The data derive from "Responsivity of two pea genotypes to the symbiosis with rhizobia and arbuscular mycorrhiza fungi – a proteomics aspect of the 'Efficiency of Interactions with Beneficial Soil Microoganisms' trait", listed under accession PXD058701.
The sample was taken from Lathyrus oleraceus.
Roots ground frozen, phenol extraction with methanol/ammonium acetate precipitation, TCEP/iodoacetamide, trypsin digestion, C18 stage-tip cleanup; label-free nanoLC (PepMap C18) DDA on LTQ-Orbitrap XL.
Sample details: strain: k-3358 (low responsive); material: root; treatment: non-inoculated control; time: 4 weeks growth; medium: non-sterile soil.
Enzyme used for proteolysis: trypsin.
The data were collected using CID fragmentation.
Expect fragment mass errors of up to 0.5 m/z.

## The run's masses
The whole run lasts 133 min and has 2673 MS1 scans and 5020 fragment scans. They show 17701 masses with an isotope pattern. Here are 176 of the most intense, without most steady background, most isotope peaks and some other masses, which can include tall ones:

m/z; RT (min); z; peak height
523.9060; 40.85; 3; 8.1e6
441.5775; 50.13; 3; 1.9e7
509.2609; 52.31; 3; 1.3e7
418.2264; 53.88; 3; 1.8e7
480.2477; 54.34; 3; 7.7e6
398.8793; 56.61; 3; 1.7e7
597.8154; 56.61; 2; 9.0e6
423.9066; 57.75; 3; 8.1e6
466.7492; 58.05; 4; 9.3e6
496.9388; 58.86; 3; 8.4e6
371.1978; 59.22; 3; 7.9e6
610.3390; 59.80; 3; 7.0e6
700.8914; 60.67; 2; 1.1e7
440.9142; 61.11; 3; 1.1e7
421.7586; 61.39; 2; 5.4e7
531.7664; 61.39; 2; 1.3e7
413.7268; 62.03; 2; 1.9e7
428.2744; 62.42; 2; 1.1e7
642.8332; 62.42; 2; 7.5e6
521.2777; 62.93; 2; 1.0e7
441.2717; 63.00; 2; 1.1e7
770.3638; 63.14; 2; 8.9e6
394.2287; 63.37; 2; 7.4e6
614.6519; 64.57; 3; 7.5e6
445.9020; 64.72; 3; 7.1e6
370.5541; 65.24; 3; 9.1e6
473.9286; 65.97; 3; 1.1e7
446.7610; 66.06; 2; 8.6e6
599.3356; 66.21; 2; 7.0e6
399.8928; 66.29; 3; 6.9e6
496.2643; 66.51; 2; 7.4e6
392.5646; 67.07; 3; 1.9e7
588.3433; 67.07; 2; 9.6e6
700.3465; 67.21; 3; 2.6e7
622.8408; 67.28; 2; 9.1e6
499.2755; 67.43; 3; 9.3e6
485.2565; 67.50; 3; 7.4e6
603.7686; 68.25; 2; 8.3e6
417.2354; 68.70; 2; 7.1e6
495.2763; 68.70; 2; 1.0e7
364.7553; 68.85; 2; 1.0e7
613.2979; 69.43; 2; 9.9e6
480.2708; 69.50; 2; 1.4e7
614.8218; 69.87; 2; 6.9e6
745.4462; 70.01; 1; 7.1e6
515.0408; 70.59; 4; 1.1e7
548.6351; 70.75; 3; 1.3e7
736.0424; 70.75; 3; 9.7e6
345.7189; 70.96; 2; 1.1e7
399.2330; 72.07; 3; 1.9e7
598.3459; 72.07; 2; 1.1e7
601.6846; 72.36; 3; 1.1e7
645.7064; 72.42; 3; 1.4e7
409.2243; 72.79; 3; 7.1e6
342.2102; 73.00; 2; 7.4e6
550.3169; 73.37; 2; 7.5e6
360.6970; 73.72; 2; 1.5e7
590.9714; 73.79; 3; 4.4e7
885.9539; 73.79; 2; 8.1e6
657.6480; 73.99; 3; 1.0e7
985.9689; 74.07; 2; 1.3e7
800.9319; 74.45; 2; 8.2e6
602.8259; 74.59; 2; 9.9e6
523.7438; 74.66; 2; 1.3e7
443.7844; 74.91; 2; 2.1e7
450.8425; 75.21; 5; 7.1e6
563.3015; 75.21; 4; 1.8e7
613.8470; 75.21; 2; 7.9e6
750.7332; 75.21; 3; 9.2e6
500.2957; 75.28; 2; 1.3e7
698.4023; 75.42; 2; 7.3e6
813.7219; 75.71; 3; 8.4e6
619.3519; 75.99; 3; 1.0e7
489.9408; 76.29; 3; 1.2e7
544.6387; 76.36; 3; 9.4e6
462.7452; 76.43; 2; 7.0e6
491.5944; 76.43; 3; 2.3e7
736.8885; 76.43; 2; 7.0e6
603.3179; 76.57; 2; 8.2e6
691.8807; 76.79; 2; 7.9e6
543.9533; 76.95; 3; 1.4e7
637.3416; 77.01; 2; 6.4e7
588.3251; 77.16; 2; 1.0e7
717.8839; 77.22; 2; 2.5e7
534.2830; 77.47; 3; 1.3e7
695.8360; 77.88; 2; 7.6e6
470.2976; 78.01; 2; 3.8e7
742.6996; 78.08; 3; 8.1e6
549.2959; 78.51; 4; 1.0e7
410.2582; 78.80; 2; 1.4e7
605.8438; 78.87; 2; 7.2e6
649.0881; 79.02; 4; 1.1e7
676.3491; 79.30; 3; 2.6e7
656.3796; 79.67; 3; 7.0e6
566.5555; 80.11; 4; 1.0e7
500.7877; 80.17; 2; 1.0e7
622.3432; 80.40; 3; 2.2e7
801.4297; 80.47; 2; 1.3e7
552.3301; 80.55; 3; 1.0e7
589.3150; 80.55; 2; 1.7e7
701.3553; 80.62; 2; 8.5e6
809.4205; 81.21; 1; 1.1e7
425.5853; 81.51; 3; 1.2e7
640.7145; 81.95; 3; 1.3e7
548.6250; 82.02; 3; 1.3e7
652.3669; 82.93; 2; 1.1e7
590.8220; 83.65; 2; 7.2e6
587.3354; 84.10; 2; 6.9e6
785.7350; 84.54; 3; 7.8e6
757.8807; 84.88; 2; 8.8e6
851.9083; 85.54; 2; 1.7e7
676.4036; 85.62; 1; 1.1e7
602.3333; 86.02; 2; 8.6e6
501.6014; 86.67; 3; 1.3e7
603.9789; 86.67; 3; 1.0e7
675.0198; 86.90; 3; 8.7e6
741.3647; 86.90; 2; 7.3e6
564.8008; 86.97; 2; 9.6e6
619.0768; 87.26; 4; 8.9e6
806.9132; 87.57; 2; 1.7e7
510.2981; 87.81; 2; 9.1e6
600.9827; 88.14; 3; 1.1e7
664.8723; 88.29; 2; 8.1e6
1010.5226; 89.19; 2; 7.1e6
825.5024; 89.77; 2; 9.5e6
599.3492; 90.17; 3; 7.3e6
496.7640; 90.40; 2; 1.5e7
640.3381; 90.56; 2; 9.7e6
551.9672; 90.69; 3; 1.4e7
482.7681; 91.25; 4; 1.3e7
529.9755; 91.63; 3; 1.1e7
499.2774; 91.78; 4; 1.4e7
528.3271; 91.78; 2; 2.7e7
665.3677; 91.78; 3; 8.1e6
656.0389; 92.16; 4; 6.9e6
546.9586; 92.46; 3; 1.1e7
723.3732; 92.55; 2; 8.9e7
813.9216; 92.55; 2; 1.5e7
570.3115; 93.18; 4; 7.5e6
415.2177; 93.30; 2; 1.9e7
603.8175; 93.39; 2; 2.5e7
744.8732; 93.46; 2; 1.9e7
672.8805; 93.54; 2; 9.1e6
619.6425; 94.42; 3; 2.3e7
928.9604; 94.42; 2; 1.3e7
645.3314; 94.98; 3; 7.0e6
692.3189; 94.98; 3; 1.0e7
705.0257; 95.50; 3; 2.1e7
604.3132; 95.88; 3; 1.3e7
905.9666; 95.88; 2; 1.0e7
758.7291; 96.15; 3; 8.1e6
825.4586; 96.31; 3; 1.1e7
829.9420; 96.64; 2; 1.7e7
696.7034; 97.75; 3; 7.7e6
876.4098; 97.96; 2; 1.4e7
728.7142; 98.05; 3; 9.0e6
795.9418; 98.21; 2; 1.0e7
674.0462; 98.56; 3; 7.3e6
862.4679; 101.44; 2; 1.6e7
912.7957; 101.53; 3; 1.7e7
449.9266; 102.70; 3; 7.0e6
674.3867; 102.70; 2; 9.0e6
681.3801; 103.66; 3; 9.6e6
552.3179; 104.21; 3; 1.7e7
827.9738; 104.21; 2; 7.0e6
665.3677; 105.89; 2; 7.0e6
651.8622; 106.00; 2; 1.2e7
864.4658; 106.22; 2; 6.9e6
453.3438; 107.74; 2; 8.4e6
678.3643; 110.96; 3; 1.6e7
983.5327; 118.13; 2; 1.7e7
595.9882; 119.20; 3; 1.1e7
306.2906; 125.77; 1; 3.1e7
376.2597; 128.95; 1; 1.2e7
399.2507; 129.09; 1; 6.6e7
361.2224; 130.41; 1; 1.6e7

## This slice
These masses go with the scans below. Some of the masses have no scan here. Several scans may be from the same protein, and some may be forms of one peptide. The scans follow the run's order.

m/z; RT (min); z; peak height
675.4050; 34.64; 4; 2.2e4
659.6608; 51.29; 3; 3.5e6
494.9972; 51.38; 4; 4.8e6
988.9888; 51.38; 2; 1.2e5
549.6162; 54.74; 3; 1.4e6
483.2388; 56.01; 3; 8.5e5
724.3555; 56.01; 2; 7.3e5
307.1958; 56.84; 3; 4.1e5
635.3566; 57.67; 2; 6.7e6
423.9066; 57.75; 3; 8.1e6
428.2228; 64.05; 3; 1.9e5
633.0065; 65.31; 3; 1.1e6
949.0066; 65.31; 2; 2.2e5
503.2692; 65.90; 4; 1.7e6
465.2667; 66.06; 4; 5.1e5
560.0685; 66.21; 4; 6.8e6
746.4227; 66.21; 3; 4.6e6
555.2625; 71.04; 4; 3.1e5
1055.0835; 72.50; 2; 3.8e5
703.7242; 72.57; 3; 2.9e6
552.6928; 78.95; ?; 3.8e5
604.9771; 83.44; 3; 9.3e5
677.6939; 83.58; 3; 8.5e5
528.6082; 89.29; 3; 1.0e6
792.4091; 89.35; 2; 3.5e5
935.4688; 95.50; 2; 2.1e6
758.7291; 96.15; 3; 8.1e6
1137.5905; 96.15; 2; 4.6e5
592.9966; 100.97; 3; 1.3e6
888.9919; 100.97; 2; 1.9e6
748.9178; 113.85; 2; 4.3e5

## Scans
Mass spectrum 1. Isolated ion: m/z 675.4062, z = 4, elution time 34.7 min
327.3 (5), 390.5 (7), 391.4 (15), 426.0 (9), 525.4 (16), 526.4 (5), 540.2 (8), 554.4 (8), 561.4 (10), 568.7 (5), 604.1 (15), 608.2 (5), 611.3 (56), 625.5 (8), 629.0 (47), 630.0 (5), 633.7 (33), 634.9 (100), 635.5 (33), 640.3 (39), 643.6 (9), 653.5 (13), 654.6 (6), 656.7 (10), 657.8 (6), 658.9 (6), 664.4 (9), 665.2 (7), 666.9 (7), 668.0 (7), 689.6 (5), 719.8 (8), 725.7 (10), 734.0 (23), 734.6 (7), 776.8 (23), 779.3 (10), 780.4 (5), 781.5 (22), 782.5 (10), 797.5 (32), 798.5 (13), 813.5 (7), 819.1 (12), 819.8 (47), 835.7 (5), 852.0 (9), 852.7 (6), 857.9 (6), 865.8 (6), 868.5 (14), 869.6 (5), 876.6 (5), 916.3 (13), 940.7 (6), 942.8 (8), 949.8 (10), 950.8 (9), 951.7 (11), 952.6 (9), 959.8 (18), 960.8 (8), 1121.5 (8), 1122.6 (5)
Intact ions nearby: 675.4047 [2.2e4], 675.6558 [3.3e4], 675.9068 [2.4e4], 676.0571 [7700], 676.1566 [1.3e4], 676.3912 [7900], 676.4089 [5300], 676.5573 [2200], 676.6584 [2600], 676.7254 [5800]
Sequence: no confident match

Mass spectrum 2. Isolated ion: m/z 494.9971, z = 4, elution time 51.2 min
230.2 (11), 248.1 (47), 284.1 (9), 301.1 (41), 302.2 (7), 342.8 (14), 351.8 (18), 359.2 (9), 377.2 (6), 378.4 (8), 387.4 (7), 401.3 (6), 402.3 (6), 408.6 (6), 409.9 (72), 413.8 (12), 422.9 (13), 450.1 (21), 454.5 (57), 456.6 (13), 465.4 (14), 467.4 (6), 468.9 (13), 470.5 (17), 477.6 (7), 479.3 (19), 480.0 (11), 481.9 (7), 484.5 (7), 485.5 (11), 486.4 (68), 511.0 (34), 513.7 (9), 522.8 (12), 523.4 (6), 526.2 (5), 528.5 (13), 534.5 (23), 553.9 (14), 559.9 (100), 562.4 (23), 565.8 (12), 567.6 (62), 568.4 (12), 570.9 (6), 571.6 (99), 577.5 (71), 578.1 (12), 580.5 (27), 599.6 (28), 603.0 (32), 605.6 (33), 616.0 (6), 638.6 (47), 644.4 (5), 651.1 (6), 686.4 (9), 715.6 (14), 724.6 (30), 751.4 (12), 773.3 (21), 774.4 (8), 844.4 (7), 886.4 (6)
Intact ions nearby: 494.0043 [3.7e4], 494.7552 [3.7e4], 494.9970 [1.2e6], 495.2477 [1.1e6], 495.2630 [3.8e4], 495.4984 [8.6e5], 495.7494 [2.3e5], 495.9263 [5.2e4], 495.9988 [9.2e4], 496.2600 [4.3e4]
Sequence: YHTKGDAALSDAVRDETK (almost certain, 99%)
Identified fragments: 248.1 [y2], 301.1 [b2], 351.8 [b6²⁺], 359.2 [y3-H2O], 377.2 [y3], 409.9 [y7²⁺], 422.9 [b8²⁺], 467.4 [y8²⁺], 479.3 [b9²⁺], 511.0 [y9²⁺], 513.7 [b10-H2O²⁺], 522.8 [b10²⁺], 534.5 [b15³⁺], 559.9 [y16³⁺], 567.6 [y10²⁺], 577.5 [b16³⁺], 580.5 [b11²⁺], 603.0 [y11²⁺], 605.6 [y17³⁺], 616.0 [b12²⁺], 638.6 [y12²⁺], 724.6 [y14²⁺], 773.3 [b7], 774.4 [b7 13C], 844.4 [b8]

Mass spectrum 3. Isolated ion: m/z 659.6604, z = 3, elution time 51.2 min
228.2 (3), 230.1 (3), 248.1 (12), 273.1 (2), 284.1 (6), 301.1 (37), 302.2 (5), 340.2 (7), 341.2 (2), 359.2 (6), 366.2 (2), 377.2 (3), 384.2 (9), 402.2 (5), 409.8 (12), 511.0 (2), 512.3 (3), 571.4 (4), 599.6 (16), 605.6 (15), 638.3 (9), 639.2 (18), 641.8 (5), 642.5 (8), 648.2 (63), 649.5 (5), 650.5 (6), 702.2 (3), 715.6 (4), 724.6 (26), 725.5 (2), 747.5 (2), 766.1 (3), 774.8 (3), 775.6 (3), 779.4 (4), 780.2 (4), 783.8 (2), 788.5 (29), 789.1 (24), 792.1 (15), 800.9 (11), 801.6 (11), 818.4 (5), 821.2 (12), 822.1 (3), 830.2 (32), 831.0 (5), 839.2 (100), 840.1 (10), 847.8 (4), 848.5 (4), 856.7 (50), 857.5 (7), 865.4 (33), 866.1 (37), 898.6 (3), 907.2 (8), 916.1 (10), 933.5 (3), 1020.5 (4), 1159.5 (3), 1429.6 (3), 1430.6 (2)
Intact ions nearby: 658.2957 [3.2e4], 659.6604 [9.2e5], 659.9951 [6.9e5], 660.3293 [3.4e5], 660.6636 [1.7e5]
The same neutral mass as scan 2, at another charge and at about the same time. Shared peaks include scan 2's b2, y2, y3, y7²⁺, y9²⁺, y12²⁺, y14²⁺ and y17³⁺.
Sequence: YHTKGDAALSDAVRDETK (almost certain, 99%)
Identified fragments: 230.1 [y2-H2O], 248.1 [y2], 273.1 [a2], 301.1 [b2], 359.2 [y3-H2O], 377.2 [y3], 384.2 [b3-H2O], 402.2 [b3], 409.8 [y7²⁺], 511.0 [y9²⁺], 512.3 [b4-H2O], 599.6 [y17-H2O³⁺ or y17-NH3³⁺], 605.6 [y17³⁺], 638.3 [y12²⁺], 648.2 [y5], 702.2 [b6], 724.6 [y14²⁺], 747.5 [y6], 788.5 [y15²⁺], 792.1 [b15-H2O²⁺], 800.9 [b15²⁺], 818.4 [y7], 830.2 [y16-H2O²⁺], 839.2 [y16²⁺], 856.7 [b16-H2O²⁺], 865.4 [b16²⁺], 916.1 [b17²⁺], 933.5 [y8], 1020.5 [y9], 1159.5 [b11], 1429.6 [y14-H2O], 1430.6 [y14-H2O 13C]

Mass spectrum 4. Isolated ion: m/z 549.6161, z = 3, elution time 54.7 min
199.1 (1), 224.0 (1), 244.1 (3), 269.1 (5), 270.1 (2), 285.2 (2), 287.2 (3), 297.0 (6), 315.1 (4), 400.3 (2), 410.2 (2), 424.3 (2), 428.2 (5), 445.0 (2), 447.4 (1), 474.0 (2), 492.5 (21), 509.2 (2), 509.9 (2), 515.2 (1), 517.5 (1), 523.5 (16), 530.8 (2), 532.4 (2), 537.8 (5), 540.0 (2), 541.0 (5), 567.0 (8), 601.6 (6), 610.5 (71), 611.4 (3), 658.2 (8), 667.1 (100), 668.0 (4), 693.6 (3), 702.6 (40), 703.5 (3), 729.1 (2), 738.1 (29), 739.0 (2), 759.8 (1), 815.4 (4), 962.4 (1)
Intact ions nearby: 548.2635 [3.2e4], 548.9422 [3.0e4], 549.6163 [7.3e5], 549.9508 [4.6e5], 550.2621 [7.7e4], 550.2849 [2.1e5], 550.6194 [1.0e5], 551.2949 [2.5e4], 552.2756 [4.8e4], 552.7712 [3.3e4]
Sequence: GDAALSDAVRDETKAK (almost certain, 99%)
Identified fragments: 244.1 [b3], 287.2 [a4], 297.0 [b4-H2O], 315.1 [b4], 410.2 [b5-H2O], 428.2 [b5], 474.0 [y8²⁺], 492.5 [y14³⁺], 509.2 [y9²⁺], 567.0 [y10²⁺], 610.5 [y11²⁺], 658.2 [y12-H2O²⁺ or y12-NH3²⁺], 667.1 [y12²⁺], 702.6 [y13²⁺], 738.1 [y14²⁺]

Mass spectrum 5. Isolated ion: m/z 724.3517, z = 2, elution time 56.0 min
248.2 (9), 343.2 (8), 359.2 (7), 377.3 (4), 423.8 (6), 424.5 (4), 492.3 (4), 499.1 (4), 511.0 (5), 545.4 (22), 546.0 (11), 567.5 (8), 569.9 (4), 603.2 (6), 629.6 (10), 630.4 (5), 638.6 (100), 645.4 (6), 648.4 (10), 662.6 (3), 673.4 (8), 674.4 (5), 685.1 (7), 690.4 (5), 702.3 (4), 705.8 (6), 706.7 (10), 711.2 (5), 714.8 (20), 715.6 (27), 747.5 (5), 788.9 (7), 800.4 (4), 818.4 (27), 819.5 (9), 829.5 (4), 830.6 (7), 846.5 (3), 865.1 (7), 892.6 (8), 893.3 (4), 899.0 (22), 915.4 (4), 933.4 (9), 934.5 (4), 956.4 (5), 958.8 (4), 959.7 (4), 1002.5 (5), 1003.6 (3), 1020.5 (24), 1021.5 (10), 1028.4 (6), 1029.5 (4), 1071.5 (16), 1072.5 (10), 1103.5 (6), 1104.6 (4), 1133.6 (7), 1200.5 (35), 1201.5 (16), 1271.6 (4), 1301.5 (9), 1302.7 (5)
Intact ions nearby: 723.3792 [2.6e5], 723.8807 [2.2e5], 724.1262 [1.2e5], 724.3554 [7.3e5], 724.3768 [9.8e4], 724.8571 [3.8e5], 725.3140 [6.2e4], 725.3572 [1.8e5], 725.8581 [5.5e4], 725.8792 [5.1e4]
Compared with scan 2, this peptide measures about 529.27 Da lighter. Recurring here: scan 2's y2, y3 and y12²⁺.
Sequence: GDAALSDAVRDETK (highly likely, 90%)
Identified fragments: 248.2 [y2], 359.2 [y3-H2O], 377.3 [y3], 492.3 [y4], 638.6 [y12²⁺], 648.4 [y5], 715.6 [parent-H2O²⁺], 747.5 [y6], 818.4 [y7], 819.5 [y7 13C], 915.4 [y8-H2O], 933.4 [y8], 934.5 [y8 13C], 956.4 [b10], 1002.5 [y9-H2O], 1003.6 [y9-H2O 13C], 1020.5 [y9], 1021.5 [y9 13C], 1071.5 [b11], 1072.5 [b11 13C], 1133.6 [y10], 1200.5 [b12], 1201.5 [b12 13C], 1301.5 [b13], 1302.7 [b13 13C]

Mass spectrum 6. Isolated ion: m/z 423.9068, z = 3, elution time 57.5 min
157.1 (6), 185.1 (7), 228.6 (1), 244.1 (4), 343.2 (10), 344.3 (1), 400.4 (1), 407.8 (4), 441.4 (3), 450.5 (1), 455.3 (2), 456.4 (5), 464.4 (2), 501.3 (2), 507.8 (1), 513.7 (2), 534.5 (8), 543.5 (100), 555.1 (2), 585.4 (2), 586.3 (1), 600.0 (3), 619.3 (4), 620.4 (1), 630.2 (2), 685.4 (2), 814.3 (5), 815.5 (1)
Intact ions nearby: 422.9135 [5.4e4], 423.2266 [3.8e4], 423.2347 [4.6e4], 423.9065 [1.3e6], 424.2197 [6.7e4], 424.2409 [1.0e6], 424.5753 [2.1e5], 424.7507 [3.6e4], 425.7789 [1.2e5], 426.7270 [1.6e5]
Sequence: ALAKDADEIVPK (almost certain, 99%)
Identified fragments: 157.1 [a2], 185.1 [b2], 244.1 [y2], 343.2 [y3], 407.8 [b8²⁺], 456.4 [y4], 464.4 [b9²⁺], 534.5 [y10-H2O²⁺], 543.5 [y10²⁺], 585.4 [y5], 586.3 [y5 13C], 600.0 [y11²⁺], 685.4 [b7], 814.3 [b8], 815.5 [b8 13C]

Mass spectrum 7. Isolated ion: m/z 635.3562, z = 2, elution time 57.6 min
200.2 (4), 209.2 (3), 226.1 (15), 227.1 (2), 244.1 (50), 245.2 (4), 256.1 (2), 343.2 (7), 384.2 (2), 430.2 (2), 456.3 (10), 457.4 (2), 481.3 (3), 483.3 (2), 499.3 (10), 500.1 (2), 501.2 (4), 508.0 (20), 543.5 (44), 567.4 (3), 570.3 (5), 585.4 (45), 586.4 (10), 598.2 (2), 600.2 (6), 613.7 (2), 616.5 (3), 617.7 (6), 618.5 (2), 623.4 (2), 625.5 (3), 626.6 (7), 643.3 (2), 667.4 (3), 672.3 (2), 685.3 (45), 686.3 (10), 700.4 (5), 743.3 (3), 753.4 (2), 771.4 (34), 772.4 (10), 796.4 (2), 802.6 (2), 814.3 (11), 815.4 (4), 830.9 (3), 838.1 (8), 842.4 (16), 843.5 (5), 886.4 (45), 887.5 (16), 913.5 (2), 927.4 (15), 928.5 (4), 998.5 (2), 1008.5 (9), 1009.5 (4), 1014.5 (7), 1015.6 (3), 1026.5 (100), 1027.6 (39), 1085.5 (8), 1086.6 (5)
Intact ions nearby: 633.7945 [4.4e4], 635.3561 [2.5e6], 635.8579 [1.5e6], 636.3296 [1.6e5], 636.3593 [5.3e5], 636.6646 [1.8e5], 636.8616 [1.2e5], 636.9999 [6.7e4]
Same neutral mass as scan 6, in a different charge state and at about the same time. Shared peaks include scan 6's b7, b8, y2, y3, y4, y5 and y10²⁺.
Sequence: ALAKDADEIVPK (almost certain, 99%)
Identified fragments: 226.1 [y2-H2O], 244.1 [y2], 256.1 [b3], 343.2 [y3], 384.2 [b4], 456.3 [y4], 457.4 [y4 13C], 481.3 [b5-H2O], 499.3 [b5], 500.1 [b5 13C], 508.0 [y9²⁺], 543.5 [y10²⁺], 567.4 [y5-H2O], 570.3 [b6], 585.4 [y5], 586.4 [y5 13C], 667.4 [b7-H2O], 685.3 [b7], 686.3 [b7 13C], 700.4 [y6], 753.4 [y7-H2O], 771.4 [y7], 772.4 [y7 13C], 796.4 [b8-H2O], 814.3 [b8], 815.4 [b8 13C], 886.4 [y8], 887.5 [y8 13C], 927.4 [b9], 928.5 [b9 13C], 1008.5 [b10-H2O], 1014.5 [y9], 1015.6 [y9 13C], 1026.5 [b10], 1027.6 [b10 13C], 1085.5 [y10], 1086.6 [y10 13C]

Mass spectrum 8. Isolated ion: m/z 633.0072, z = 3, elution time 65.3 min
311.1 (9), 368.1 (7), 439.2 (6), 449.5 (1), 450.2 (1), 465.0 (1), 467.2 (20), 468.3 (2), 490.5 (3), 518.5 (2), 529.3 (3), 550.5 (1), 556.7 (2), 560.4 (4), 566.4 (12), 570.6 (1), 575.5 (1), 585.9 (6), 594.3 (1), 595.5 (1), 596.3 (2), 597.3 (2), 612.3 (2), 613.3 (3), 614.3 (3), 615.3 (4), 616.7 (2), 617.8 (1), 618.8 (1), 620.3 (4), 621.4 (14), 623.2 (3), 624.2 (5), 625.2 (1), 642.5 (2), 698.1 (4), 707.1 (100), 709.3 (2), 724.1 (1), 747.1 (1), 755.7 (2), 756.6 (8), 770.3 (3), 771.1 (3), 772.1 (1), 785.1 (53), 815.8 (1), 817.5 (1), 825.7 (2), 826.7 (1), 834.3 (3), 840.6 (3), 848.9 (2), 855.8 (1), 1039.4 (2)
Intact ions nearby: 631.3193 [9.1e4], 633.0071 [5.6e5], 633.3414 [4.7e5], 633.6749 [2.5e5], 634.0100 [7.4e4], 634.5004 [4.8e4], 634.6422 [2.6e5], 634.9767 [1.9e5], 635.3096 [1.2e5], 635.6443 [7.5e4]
Sequence: EAQGVEIIEGNGGPGTIKK (highly likely, 90%)
Identified fragments: 311.1 [b3-H2O], 368.1 [b4-H2O], 467.2 [b5-H2O], 566.4 [y17³⁺], 585.9 [y12²⁺], 642.5 [y13²⁺], 707.1 [y14²⁺], 756.6 [y15²⁺], 785.1 [y16²⁺], 848.9 [y17²⁺]

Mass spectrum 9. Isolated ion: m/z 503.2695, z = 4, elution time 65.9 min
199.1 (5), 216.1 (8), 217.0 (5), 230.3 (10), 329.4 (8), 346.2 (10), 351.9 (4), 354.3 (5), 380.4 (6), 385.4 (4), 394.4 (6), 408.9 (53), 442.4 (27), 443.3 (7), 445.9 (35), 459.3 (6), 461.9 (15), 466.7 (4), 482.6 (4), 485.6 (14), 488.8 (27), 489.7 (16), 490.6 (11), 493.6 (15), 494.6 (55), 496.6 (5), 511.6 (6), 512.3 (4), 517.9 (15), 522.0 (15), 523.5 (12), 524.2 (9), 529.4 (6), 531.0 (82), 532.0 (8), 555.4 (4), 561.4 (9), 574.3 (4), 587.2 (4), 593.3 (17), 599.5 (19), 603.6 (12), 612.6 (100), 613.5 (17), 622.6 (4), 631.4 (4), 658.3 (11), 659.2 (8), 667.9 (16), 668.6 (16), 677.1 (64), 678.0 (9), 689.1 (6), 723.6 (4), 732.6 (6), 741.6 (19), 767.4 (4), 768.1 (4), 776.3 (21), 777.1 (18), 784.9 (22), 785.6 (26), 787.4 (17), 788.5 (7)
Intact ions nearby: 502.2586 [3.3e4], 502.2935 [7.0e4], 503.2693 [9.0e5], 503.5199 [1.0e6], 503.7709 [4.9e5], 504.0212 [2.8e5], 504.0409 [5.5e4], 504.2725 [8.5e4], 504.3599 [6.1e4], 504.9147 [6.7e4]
Sequence: no confident match

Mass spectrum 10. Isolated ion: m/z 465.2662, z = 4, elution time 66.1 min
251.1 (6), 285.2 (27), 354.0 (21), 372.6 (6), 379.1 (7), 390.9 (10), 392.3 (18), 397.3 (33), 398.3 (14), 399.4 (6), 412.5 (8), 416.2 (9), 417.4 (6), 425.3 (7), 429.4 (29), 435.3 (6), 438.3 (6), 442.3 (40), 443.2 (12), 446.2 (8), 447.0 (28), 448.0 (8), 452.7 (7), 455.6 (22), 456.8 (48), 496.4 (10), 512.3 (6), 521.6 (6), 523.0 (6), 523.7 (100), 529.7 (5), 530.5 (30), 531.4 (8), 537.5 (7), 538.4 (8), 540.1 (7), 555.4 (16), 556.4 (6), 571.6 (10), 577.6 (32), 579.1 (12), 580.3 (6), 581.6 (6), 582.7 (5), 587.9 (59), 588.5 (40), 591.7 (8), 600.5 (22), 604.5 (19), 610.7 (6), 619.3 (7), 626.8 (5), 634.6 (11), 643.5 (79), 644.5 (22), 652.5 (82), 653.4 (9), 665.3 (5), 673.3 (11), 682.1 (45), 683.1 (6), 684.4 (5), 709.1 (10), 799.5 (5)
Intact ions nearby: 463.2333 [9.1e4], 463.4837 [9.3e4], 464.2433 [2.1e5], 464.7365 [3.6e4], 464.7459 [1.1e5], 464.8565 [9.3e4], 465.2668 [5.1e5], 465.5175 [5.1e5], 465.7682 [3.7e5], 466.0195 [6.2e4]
Sequence: KLSILEDGKTNYVLHK (almost certain, 99%)
Identified fragments: 354.0 [y9³⁺], 397.3 [y3], 425.3 [b4-NH3], 442.3 [b4], 443.2 [b4 13C], 496.4 [y4], 530.5 [y9²⁺], 537.5 [b5-H2O], 538.4 [b5-NH3], 555.4 [b5], 556.4 [b5 13C], 571.6 [b15³⁺ or y15-H2O³⁺], 577.6 [y15³⁺], 587.9 [y10²⁺], 600.5 [b11²⁺], 652.5 [y11²⁺], 682.1 [b12²⁺], 684.4 [b6], 709.1 [y12²⁺], 799.5 [b7]

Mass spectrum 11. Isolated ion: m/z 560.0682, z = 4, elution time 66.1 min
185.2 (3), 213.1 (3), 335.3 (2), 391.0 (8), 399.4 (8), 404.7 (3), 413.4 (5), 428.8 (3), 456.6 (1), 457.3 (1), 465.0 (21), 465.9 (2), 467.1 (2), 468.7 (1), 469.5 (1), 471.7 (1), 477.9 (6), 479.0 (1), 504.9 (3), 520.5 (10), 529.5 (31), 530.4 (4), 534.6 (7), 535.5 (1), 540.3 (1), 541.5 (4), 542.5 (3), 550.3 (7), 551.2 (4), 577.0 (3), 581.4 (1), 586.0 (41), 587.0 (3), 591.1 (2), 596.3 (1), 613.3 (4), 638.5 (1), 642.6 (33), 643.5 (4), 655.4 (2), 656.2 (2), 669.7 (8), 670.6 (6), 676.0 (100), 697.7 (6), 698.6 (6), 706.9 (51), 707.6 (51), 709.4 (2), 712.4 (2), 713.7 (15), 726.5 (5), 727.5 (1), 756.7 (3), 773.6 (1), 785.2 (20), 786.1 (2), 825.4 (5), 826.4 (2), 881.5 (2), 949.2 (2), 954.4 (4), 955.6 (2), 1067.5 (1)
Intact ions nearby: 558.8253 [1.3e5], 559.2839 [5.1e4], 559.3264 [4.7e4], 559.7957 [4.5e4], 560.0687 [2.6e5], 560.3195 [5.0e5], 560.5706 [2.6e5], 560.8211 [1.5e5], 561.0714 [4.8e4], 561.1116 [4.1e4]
Compared with scan 8, this peptide measures about 340.24 Da heavier. The peaks in common include that scan's y12²⁺, y13²⁺, y14²⁺, y15²⁺ and y16²⁺.
Sequence: VIKEAQGVEIIEGNGGPGTIKK (almost certain, 99%)
Identified fragments: 185.2 [a2], 213.1 [b2], 413.4 [b8²⁺], 465.0 [y10²⁺], 477.9 [b9²⁺], 520.5 [y11-H2O²⁺], 529.5 [y11²⁺], 534.6 [b10²⁺], 541.5 [b5], 586.0 [y12²⁺], 591.1 [b11²⁺], 642.6 [y13²⁺], 676.0 [y20³⁺], 706.9 [y14²⁺], 713.7 [y21³⁺], 726.5 [b7], 727.5 [b7 13C], 756.7 [y15²⁺], 785.2 [y16²⁺], 825.4 [b8], 826.4 [b8 13C], 949.2 [y19²⁺], 954.4 [b9], 955.6 [b9 13C]

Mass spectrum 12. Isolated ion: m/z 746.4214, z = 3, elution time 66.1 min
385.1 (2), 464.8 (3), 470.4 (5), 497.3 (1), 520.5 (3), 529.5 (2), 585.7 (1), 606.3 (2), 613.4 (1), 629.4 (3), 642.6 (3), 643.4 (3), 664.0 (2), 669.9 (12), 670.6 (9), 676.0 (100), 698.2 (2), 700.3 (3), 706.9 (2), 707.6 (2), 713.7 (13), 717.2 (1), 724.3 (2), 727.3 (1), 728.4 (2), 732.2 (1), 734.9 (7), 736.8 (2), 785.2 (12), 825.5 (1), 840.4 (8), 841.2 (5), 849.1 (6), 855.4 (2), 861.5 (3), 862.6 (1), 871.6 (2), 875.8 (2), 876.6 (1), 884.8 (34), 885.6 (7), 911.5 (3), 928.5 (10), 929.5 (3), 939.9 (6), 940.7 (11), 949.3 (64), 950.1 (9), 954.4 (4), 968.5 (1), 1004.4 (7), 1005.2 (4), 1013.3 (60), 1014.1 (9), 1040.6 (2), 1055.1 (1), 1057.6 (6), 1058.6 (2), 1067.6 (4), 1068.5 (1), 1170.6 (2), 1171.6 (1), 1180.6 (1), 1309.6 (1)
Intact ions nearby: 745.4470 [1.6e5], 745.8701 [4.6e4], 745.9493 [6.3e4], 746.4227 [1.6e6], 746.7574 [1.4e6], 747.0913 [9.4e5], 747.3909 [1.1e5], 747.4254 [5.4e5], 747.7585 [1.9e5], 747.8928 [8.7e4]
The same neutral mass as scan 11, at another charge and at about the same time. The peaks in common include that scan's b9, y10²⁺, y13²⁺, y14²⁺, y16²⁺, y19²⁺, y20³⁺ and y21³⁺.
Sequence: VIKEAQGVEIIEGNGGPGTIKK (almost certain, 99%)
Identified fragments: 464.8 [y10²⁺], 470.4 [b4], 642.6 [y13²⁺], 676.0 [y20³⁺], 700.3 [y7], 706.9 [y14²⁺], 713.7 [y21³⁺], 785.2 [y16²⁺], 849.1 [y17²⁺], 871.6 [y9], 884.8 [y18²⁺], 911.5 [y10-NH3], 928.5 [y10], 929.5 [y10 13C], 939.9 [y19-H2O²⁺], 940.7 [y19-NH3²⁺], 949.3 [y19²⁺], 954.4 [b9], 1013.3 [y20²⁺], 1057.6 [y11], 1058.6 [y11 13C], 1067.6 [b10], 1068.5 [b10 13C], 1170.6 [y12], 1171.6 [y12 13C]

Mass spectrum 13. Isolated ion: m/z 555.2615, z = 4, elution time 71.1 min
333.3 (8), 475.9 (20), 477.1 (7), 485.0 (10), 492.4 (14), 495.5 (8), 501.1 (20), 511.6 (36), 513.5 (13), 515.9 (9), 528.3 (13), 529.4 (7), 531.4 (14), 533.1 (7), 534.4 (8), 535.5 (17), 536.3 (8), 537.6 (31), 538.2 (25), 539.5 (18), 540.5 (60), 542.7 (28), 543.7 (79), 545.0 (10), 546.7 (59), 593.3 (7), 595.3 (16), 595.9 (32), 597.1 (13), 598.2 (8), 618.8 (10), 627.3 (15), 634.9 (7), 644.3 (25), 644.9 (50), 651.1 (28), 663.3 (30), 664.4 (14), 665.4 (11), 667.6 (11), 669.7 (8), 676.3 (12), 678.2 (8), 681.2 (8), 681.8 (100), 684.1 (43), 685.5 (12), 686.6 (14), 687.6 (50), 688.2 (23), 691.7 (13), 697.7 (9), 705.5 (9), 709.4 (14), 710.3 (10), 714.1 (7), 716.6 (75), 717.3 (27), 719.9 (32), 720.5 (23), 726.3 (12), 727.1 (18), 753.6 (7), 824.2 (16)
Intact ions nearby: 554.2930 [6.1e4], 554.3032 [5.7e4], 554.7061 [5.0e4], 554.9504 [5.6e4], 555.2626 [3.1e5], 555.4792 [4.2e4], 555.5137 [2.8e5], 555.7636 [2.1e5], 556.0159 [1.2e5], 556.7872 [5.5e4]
Sequence: ASEFHYYKIEGVEHYMSK (highly likely, 95%)
Identified fragments: 333.3 [y5²⁺], 475.9 [y8²⁺ or b12³⁺], 528.3 [y4], 540.5 [y9²⁺], 634.9 [b10²⁺], 663.3 [b11²⁺], 687.6 [y16³⁺], 716.6 [y17³⁺], 717.3 [b6-H2O], 824.2 [y13²⁺]

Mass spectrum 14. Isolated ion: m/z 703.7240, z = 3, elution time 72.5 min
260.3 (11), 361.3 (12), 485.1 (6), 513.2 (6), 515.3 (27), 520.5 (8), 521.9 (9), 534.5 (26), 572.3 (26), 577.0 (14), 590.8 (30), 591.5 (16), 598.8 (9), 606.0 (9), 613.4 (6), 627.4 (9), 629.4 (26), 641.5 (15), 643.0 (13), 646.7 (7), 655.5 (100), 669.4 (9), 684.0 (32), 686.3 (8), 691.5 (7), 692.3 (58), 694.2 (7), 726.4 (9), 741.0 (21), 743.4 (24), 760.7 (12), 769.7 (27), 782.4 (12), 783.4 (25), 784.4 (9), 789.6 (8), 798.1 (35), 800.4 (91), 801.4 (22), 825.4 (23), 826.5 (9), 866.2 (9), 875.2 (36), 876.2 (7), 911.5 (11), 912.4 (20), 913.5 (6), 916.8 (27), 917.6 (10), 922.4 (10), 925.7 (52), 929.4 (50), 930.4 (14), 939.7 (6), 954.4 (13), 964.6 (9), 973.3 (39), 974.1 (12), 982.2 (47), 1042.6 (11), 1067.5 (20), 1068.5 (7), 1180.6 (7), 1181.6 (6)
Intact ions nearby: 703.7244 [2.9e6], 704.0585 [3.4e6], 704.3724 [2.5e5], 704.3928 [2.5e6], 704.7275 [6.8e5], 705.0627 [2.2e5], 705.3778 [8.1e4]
Compared with scan 12, the neutral mass is about 128.09 Da lighter. Recurring here: scan 12's b9 and b10. Moved by the same mass: that scan's y7 to 572.3 (y6 here), y9 to 743.4 (y8 here), y10 to 800.4 (y9 here), y11 to 929.4 (y10 here), y12 to 1042.6 (y11 here).
Sequence: VIKEAQGVEIIEGNGGPGTIK (almost certain, 99%)
Identified fragments: 260.3 [y2], 361.3 [y3], 515.3 [y5], 521.9 [y11²⁺], 534.5 [b10²⁺], 572.3 [y6], 590.8 [b11²⁺], 629.4 [y7], 643.0 [y13²⁺], 655.5 [b12²⁺], 669.4 [b6], 684.0 [b13²⁺], 692.3 [y14²⁺], 726.4 [b7], 741.0 [b14²⁺], 743.4 [y8], 769.7 [b15²⁺], 782.4 [y9-H2O], 783.4 [y9-NH3], 784.4 [y9-NH3 13C], 798.1 [b16²⁺], 800.4 [y9], 801.4 [y9 13C], 825.4 [b8], 826.5 [b8 13C], 875.2 [b18²⁺], 911.5 [y10-H2O], 912.4 [y10-NH3], 913.5 [y10-NH3 13C], 925.7 [b19²⁺], 929.4 [y10], 930.4 [y10 13C], 954.4 [b9], 982.2 [b20²⁺], 1042.6 [y11], 1067.5 [b10], 1068.5 [b10 13C], 1180.6 [b11], 1181.6 [b11 13C]

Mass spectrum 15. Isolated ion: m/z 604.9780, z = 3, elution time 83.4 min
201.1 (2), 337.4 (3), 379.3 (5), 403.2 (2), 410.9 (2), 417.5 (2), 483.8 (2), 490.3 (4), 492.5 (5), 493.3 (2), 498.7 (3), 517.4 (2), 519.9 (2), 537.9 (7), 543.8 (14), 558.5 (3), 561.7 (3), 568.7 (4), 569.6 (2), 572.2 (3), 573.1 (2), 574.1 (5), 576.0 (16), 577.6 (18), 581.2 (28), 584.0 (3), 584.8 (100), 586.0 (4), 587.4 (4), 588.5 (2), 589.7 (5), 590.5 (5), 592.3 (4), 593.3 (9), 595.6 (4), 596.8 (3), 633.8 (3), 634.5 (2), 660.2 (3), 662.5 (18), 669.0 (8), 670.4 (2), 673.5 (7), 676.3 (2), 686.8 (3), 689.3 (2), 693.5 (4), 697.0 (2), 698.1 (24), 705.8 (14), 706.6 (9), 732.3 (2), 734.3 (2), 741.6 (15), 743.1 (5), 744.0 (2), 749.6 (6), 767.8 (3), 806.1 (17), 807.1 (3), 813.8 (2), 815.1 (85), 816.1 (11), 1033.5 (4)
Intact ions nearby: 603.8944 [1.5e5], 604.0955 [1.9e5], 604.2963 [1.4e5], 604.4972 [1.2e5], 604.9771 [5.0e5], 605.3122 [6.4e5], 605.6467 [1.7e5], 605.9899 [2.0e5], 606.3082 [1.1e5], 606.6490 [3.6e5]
Sequence: AIFASGSPFDPVEYKGK (highly likely, 90%)
Identified fragments: 403.2 [b4], 490.3 [b5], 543.8 [y15³⁺], 590.5 [y10²⁺], 633.8 [y11²⁺], 662.5 [y12²⁺], 705.8 [y13²⁺], 741.6 [y14²⁺ or b14²⁺], 815.1 [y15²⁺]

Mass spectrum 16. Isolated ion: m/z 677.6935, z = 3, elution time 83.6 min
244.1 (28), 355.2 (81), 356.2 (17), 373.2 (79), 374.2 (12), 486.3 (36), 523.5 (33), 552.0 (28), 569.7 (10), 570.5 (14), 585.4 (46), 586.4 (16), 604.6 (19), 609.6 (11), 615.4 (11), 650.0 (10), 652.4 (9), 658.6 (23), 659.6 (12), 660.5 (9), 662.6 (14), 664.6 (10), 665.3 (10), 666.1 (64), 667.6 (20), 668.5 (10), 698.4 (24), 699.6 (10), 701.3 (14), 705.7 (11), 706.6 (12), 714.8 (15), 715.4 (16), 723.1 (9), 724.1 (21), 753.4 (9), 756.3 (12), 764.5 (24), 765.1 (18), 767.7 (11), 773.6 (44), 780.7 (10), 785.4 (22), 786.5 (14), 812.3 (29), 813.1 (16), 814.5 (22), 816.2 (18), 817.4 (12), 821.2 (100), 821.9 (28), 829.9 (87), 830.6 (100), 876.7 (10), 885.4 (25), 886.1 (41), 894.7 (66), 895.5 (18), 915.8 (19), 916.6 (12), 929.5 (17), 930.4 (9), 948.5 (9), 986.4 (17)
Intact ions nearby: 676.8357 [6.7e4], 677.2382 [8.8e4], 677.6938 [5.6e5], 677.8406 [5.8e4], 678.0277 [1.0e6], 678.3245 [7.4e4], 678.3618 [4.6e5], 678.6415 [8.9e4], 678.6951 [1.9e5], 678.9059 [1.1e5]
Sequence: LSEKENLDGPYSLVLEPK (almost certain, 99%)
Identified fragments: 244.1 [y2], 355.2 [y3-H2O], 373.2 [y3], 374.2 [y3 13C], 486.3 [y4], 523.5 [y9²⁺], 552.0 [y10²⁺], 585.4 [y5], 586.4 [y5 13C], 666.1 [y12²⁺], 698.4 [y6], 699.6 [y6 13C], 701.3 [b6], 723.1 [y13²⁺], 724.1 [b13²⁺], 773.6 [b14²⁺], 785.4 [y7], 786.5 [y7 13C], 814.5 [b7], 821.2 [b15-H2O²⁺], 829.9 [b15²⁺], 894.7 [b16²⁺], 929.5 [b8], 930.4 [b8 13C], 948.5 [y8], 986.4 [b9]

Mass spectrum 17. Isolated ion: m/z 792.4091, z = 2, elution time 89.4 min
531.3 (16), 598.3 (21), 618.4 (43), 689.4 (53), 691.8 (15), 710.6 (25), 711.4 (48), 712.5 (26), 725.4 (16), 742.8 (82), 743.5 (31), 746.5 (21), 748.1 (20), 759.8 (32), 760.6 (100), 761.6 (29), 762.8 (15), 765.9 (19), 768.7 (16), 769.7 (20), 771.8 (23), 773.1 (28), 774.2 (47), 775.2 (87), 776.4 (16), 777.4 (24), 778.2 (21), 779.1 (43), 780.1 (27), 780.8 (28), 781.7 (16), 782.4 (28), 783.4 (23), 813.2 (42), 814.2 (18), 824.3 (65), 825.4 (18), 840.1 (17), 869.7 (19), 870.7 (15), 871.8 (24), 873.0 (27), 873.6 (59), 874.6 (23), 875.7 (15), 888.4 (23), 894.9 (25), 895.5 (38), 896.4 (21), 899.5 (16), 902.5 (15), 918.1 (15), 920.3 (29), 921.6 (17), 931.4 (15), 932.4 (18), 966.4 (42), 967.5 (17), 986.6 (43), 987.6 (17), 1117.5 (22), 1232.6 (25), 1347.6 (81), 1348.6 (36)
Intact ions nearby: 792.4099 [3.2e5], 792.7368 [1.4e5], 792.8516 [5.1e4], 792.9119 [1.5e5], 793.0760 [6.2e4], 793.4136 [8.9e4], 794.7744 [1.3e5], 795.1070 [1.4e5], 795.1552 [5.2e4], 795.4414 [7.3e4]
Sequence: VHDDMLLAASEALAK (almost certain, 99%)
Identified fragments: 531.3 [y5], 598.3 [b5], 618.4 [y6], 689.4 [y7], 711.4 [b6], 712.5 [b6 13C], 742.8 [y14²⁺], 760.6 [y8], 761.6 [y8 13C], 824.3 [b7], 825.4 [b7 13C], 873.6 [y9], 874.6 [y9 13C], 895.5 [b8], 896.4 [b8 13C], 966.4 [b9], 967.5 [b9 13C], 986.6 [y10], 987.6 [y10 13C], 1117.5 [y11], 1232.6 [y12], 1347.6 [y13], 1348.6 [y13 13C]

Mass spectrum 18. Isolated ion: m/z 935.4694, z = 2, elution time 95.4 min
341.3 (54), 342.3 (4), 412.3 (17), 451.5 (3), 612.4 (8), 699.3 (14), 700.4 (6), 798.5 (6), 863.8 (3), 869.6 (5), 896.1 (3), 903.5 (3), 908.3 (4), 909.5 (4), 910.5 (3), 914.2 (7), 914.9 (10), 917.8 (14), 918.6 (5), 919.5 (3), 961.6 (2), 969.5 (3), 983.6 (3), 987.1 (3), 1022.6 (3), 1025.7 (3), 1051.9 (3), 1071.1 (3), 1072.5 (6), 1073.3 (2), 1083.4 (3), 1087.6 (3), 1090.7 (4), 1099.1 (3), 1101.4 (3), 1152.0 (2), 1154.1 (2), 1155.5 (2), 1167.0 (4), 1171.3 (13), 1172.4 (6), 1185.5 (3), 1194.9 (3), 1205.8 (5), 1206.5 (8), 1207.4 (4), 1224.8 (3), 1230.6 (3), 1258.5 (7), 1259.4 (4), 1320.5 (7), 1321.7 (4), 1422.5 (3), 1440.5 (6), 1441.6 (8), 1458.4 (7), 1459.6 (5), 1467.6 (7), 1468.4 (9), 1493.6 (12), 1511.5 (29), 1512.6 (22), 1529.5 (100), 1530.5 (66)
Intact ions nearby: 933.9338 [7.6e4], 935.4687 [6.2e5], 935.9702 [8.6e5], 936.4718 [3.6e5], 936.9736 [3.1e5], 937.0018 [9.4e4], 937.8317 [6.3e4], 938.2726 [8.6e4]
Sequence: GVFVFDDEYVSTVAPPK (almost certain, 99%)
Identified fragments: 341.3 [y3], 412.3 [y4], 612.4 [y6], 699.3 [y7], 700.4 [y7 13C], 798.5 [y8], 909.5 [b8], 910.5 [b8 13C], 961.6 [y9], 1090.7 [y10], 1171.3 [b10], 1172.4 [b10 13C], 1230.6 [a11], 1258.5 [b11], 1259.4 [b11 13C], 1320.5 [y12], 1441.6 [b13-NH3], 1458.4 [b13], 1459.6 [b13 13C], 1467.6 [y13], 1511.5 [b14-H2O], 1512.6 [b14-H2O 13C], 1529.5 [b14], 1530.5 [b14 13C]

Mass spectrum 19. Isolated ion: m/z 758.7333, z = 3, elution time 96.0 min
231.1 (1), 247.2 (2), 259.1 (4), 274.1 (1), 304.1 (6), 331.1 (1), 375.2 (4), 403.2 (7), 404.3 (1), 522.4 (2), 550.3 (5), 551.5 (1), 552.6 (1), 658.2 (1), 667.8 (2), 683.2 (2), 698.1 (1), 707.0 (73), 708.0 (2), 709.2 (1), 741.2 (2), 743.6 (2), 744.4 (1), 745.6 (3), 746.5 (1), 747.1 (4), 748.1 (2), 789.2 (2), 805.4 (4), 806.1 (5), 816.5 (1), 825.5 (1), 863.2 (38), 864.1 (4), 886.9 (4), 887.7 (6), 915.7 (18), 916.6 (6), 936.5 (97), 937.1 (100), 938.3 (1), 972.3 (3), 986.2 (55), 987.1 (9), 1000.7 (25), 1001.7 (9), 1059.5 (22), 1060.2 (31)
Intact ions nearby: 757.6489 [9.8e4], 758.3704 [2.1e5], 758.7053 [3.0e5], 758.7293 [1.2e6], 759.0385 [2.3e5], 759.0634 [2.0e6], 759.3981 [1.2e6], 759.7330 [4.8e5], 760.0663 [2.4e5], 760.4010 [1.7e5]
Sequence: GVFVFDDEYVSTVAPPKLYK (highly likely, 90%)
Identified fragments: 304.1 [b3], 403.2 [b4], 404.3 [b4 13C], 550.3 [b5], 683.2 [y12²⁺], 707.0 [y18³⁺], 863.2 [y15²⁺], 915.7 [y8], 916.6 [y8 13C], 936.5 [y16²⁺], 986.2 [y17²⁺], 1059.5 [y18²⁺]

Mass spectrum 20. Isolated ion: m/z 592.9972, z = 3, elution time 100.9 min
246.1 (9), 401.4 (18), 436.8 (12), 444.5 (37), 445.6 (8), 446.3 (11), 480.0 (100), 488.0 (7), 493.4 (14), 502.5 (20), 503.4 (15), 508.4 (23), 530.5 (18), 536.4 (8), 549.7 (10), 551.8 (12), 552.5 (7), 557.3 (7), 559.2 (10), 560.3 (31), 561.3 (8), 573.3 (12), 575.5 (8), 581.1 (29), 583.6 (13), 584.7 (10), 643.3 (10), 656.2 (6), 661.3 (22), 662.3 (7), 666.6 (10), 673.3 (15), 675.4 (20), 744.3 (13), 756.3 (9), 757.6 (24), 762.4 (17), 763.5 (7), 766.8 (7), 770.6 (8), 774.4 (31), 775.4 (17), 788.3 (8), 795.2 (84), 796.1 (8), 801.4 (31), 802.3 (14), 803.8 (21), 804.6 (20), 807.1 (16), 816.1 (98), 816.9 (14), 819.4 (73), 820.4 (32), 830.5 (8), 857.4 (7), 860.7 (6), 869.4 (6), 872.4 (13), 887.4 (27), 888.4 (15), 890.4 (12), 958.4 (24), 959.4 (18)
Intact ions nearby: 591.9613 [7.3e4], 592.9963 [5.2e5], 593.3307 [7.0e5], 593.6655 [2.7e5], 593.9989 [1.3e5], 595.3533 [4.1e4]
Sequence: VAFETIILAGSDGGSIVK (almost certain, 99%)
Identified fragments: 246.1 [y2], 444.5 [b8²⁺], 446.3 [y4], 480.0 [b9²⁺], 502.5 [y11²⁺], 508.4 [b10²⁺], 551.8 [b11²⁺], 560.3 [y6], 561.3 [y6 13C], 661.3 [b6], 662.3 [b6 13C], 666.6 [b14²⁺], 675.4 [y7], 744.3 [y8-H2O], 762.4 [y8], 763.5 [y8 13C], 766.8 [b16²⁺], 774.4 [b7], 775.4 [b7 13C], 803.8 [y16²⁺], 807.1 [b17-H2O²⁺], 816.1 [b17²⁺], 819.4 [y9], 820.4 [y9 13C], 869.4 [b8-H2O], 872.4 [y10-H2O], 887.4 [b8], 888.4 [b8 13C], 890.4 [y10]

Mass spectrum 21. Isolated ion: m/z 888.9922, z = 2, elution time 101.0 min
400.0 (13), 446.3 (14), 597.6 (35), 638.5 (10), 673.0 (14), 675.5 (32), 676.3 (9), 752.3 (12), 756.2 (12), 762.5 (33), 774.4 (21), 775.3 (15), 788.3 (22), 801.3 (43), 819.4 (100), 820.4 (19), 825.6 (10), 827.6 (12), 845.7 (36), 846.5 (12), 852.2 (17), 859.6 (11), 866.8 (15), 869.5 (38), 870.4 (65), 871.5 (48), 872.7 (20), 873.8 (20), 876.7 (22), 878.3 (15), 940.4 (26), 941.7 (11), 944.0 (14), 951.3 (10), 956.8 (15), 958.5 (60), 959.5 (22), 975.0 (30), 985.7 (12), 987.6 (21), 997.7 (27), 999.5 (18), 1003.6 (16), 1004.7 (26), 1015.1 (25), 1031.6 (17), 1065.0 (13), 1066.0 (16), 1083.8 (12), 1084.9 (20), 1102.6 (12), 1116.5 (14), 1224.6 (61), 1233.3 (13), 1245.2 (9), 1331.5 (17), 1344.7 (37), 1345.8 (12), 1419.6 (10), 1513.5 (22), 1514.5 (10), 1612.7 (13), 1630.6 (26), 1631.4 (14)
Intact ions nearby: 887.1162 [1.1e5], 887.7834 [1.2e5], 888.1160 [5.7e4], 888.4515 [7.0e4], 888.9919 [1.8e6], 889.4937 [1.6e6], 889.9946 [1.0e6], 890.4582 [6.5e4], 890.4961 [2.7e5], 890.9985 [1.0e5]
Same neutral mass as scan 20, at another charge and at about the same time. Shared peaks include that scan's b7, y4, y7, y8 and y9.
Sequence: VAFETIILAGSDGGSIVK (highly likely, 90%)
Identified fragments: 446.3 [y4], 675.5 [y7], 676.3 [y7 13C], 762.5 [y8], 774.4 [b7], 819.4 [y9], 820.4 [y9 13C], 869.5 [b8-H2O], 940.4 [b9-H2O], 958.5 [b9], 959.5 [b9 13C], 1003.6 [y11], 1102.6 [b11], 1116.5 [y12], 1331.5 [b14], 1612.7 [b17-H2O]

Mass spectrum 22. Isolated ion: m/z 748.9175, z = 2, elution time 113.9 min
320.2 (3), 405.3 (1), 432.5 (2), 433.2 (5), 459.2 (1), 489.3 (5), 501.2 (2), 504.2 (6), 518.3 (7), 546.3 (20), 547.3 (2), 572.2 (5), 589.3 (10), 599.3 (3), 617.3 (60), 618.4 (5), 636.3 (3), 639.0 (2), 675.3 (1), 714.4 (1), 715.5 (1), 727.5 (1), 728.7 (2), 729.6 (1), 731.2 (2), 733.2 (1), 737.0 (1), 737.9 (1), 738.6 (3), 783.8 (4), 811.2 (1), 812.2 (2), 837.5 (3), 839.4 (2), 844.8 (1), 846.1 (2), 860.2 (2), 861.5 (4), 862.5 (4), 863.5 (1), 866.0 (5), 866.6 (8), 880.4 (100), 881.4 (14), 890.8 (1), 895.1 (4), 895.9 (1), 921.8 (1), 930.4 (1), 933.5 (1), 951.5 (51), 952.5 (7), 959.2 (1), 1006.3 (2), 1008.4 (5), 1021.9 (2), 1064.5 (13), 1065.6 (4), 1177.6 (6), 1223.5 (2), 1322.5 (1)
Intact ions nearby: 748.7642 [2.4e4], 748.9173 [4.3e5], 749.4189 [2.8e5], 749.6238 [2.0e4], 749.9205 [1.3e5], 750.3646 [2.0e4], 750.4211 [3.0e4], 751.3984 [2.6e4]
Sequence: GYVLLAPFFGGTVR (almost certain, 99%)
Identified fragments: 320.2 [b3], 433.2 [b4], 489.3 [y5], 518.3 [a5], 546.3 [b5], 547.3 [b5 13C], 589.3 [a6 or y11²⁺], 599.3 [b6-H2O], 617.3 [b6], 618.4 [b6 13C], 636.3 [y6], 639.0 [y12²⁺], 714.4 [b7], 861.5 [b8], 862.5 [y8-H2O], 880.4 [y8], 881.4 [y8 13C], 951.5 [y9], 952.5 [y9 13C], 1008.4 [b9], 1064.5 [y10], 1065.6 [b10], 1177.6 [y11]

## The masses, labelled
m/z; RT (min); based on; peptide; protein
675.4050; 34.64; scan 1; unknown; -
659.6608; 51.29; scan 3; YHTKGDAALSDAVRDETK; ABA-responsive protein ABR17 (Q06931)
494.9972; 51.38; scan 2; YHTKGDAALSDAVRDETK; ABA-responsive protein ABR17 (Q06931)
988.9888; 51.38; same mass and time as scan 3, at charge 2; YHTKGDAALSDAVRDETK; ABA-responsive protein ABR17 (Q06931)
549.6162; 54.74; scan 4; GDAALSDAVRDETKAK; ABA-responsive protein ABR17 (Q06931)
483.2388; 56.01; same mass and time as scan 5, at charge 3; GDAALSDAVRDETK; ABA-responsive protein ABR17 (Q06931)
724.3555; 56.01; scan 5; GDAALSDAVRDETK; ABA-responsive protein ABR17 (Q06931)
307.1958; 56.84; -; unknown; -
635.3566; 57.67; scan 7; ALAKDADEIVPK; ABA-responsive protein ABR17 (Q06931)
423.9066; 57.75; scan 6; ALAKDADEIVPK; ABA-responsive protein ABR17 (Q06931)
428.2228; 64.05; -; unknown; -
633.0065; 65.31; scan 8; EAQGVEIIEGNGGPGTIKK; ABA-responsive protein ABR17 (Q06931)
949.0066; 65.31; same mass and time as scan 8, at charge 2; EAQGVEIIEGNGGPGTIKK; ABA-responsive protein ABR17 (Q06931)
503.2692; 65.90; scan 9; unknown; -
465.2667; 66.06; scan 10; KLSILEDGKTNYVLHK; ABA-responsive protein ABR17 (Q06931)
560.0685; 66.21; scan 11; VIKEAQGVEIIEGNGGPGTIKK; ABA-responsive protein ABR17 (Q06931)
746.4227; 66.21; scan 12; VIKEAQGVEIIEGNGGPGTIKK; ABA-responsive protein ABR17 (Q06931)
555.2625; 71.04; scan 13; ASEFHYYKIEGVEHYMSK; Epidermis-specific secreted glycoprotein EP1-like (A0A9D5AMW1)
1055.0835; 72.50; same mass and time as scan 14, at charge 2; VIKEAQGVEIIEGNGGPGTIK; ABA-responsive protein ABR17 (Q06931)
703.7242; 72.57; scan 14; VIKEAQGVEIIEGNGGPGTIK; ABA-responsive protein ABR17 (Q06931)
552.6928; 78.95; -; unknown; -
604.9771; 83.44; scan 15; AIFASGSPFDPVEYKGK; Malic enzyme (A0A9D4ZTM9)
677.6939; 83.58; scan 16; LSEKENLDGPYSLVLEPK; Epidermis-specific secreted glycoprotein EP1-like (A0A9D5AMW1)
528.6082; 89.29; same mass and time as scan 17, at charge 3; VHDDMLLAASEALAK; Malic enzyme (A0A9D4ZTM9)
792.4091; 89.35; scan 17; VHDDMLLAASEALAK; Malic enzyme (A0A9D4ZTM9)
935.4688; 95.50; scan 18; GVFVFDDEYVSTVAPPK; ABA-responsive protein ABR17 (Q06931)
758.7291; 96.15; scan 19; GVFVFDDEYVSTVAPPKLYK; ABA-responsive protein ABR17 (Q06931)
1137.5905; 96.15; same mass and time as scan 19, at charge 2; GVFVFDDEYVSTVAPPKLYK; ABA-responsive protein ABR17 (Q06931)
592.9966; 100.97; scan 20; VAFETIILAGSDGGSIVK; ABA-responsive protein ABR17 (Q06931)
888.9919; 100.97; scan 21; VAFETIILAGSDGGSIVK; ABA-responsive protein ABR17 (Q06931)
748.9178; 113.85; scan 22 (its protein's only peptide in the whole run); GYVLLAPFFGGTVR; Alpha/beta hydrolase fold-3 domain-containing protein (A0A9D4VV27) (rests on one peptide)

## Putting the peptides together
- Scans 2, 3, 4, 5, 6, 7, 8, 10, 11, 12, 14, 18, 19, 20 and 21: 11 peptides of ABA-responsive protein ABR17 (Q06931). These scans cover residues 2-70, 98-115 and 120-139 of its 157 residues.
- Scans 13 and 16: 2 peptides of Epidermis-specific secreted glycoprotein EP1-like (KIW84_056668, A0A9D5AMW1). These scans cover residues 181-198 and 337-354 of its 414 residues.
- Scans 15 and 17: 2 peptides of Malic enzyme (KIW84_070459, A0A9D4ZTM9). These scans cover residues 495-511 and 539-553 of its 619 residues.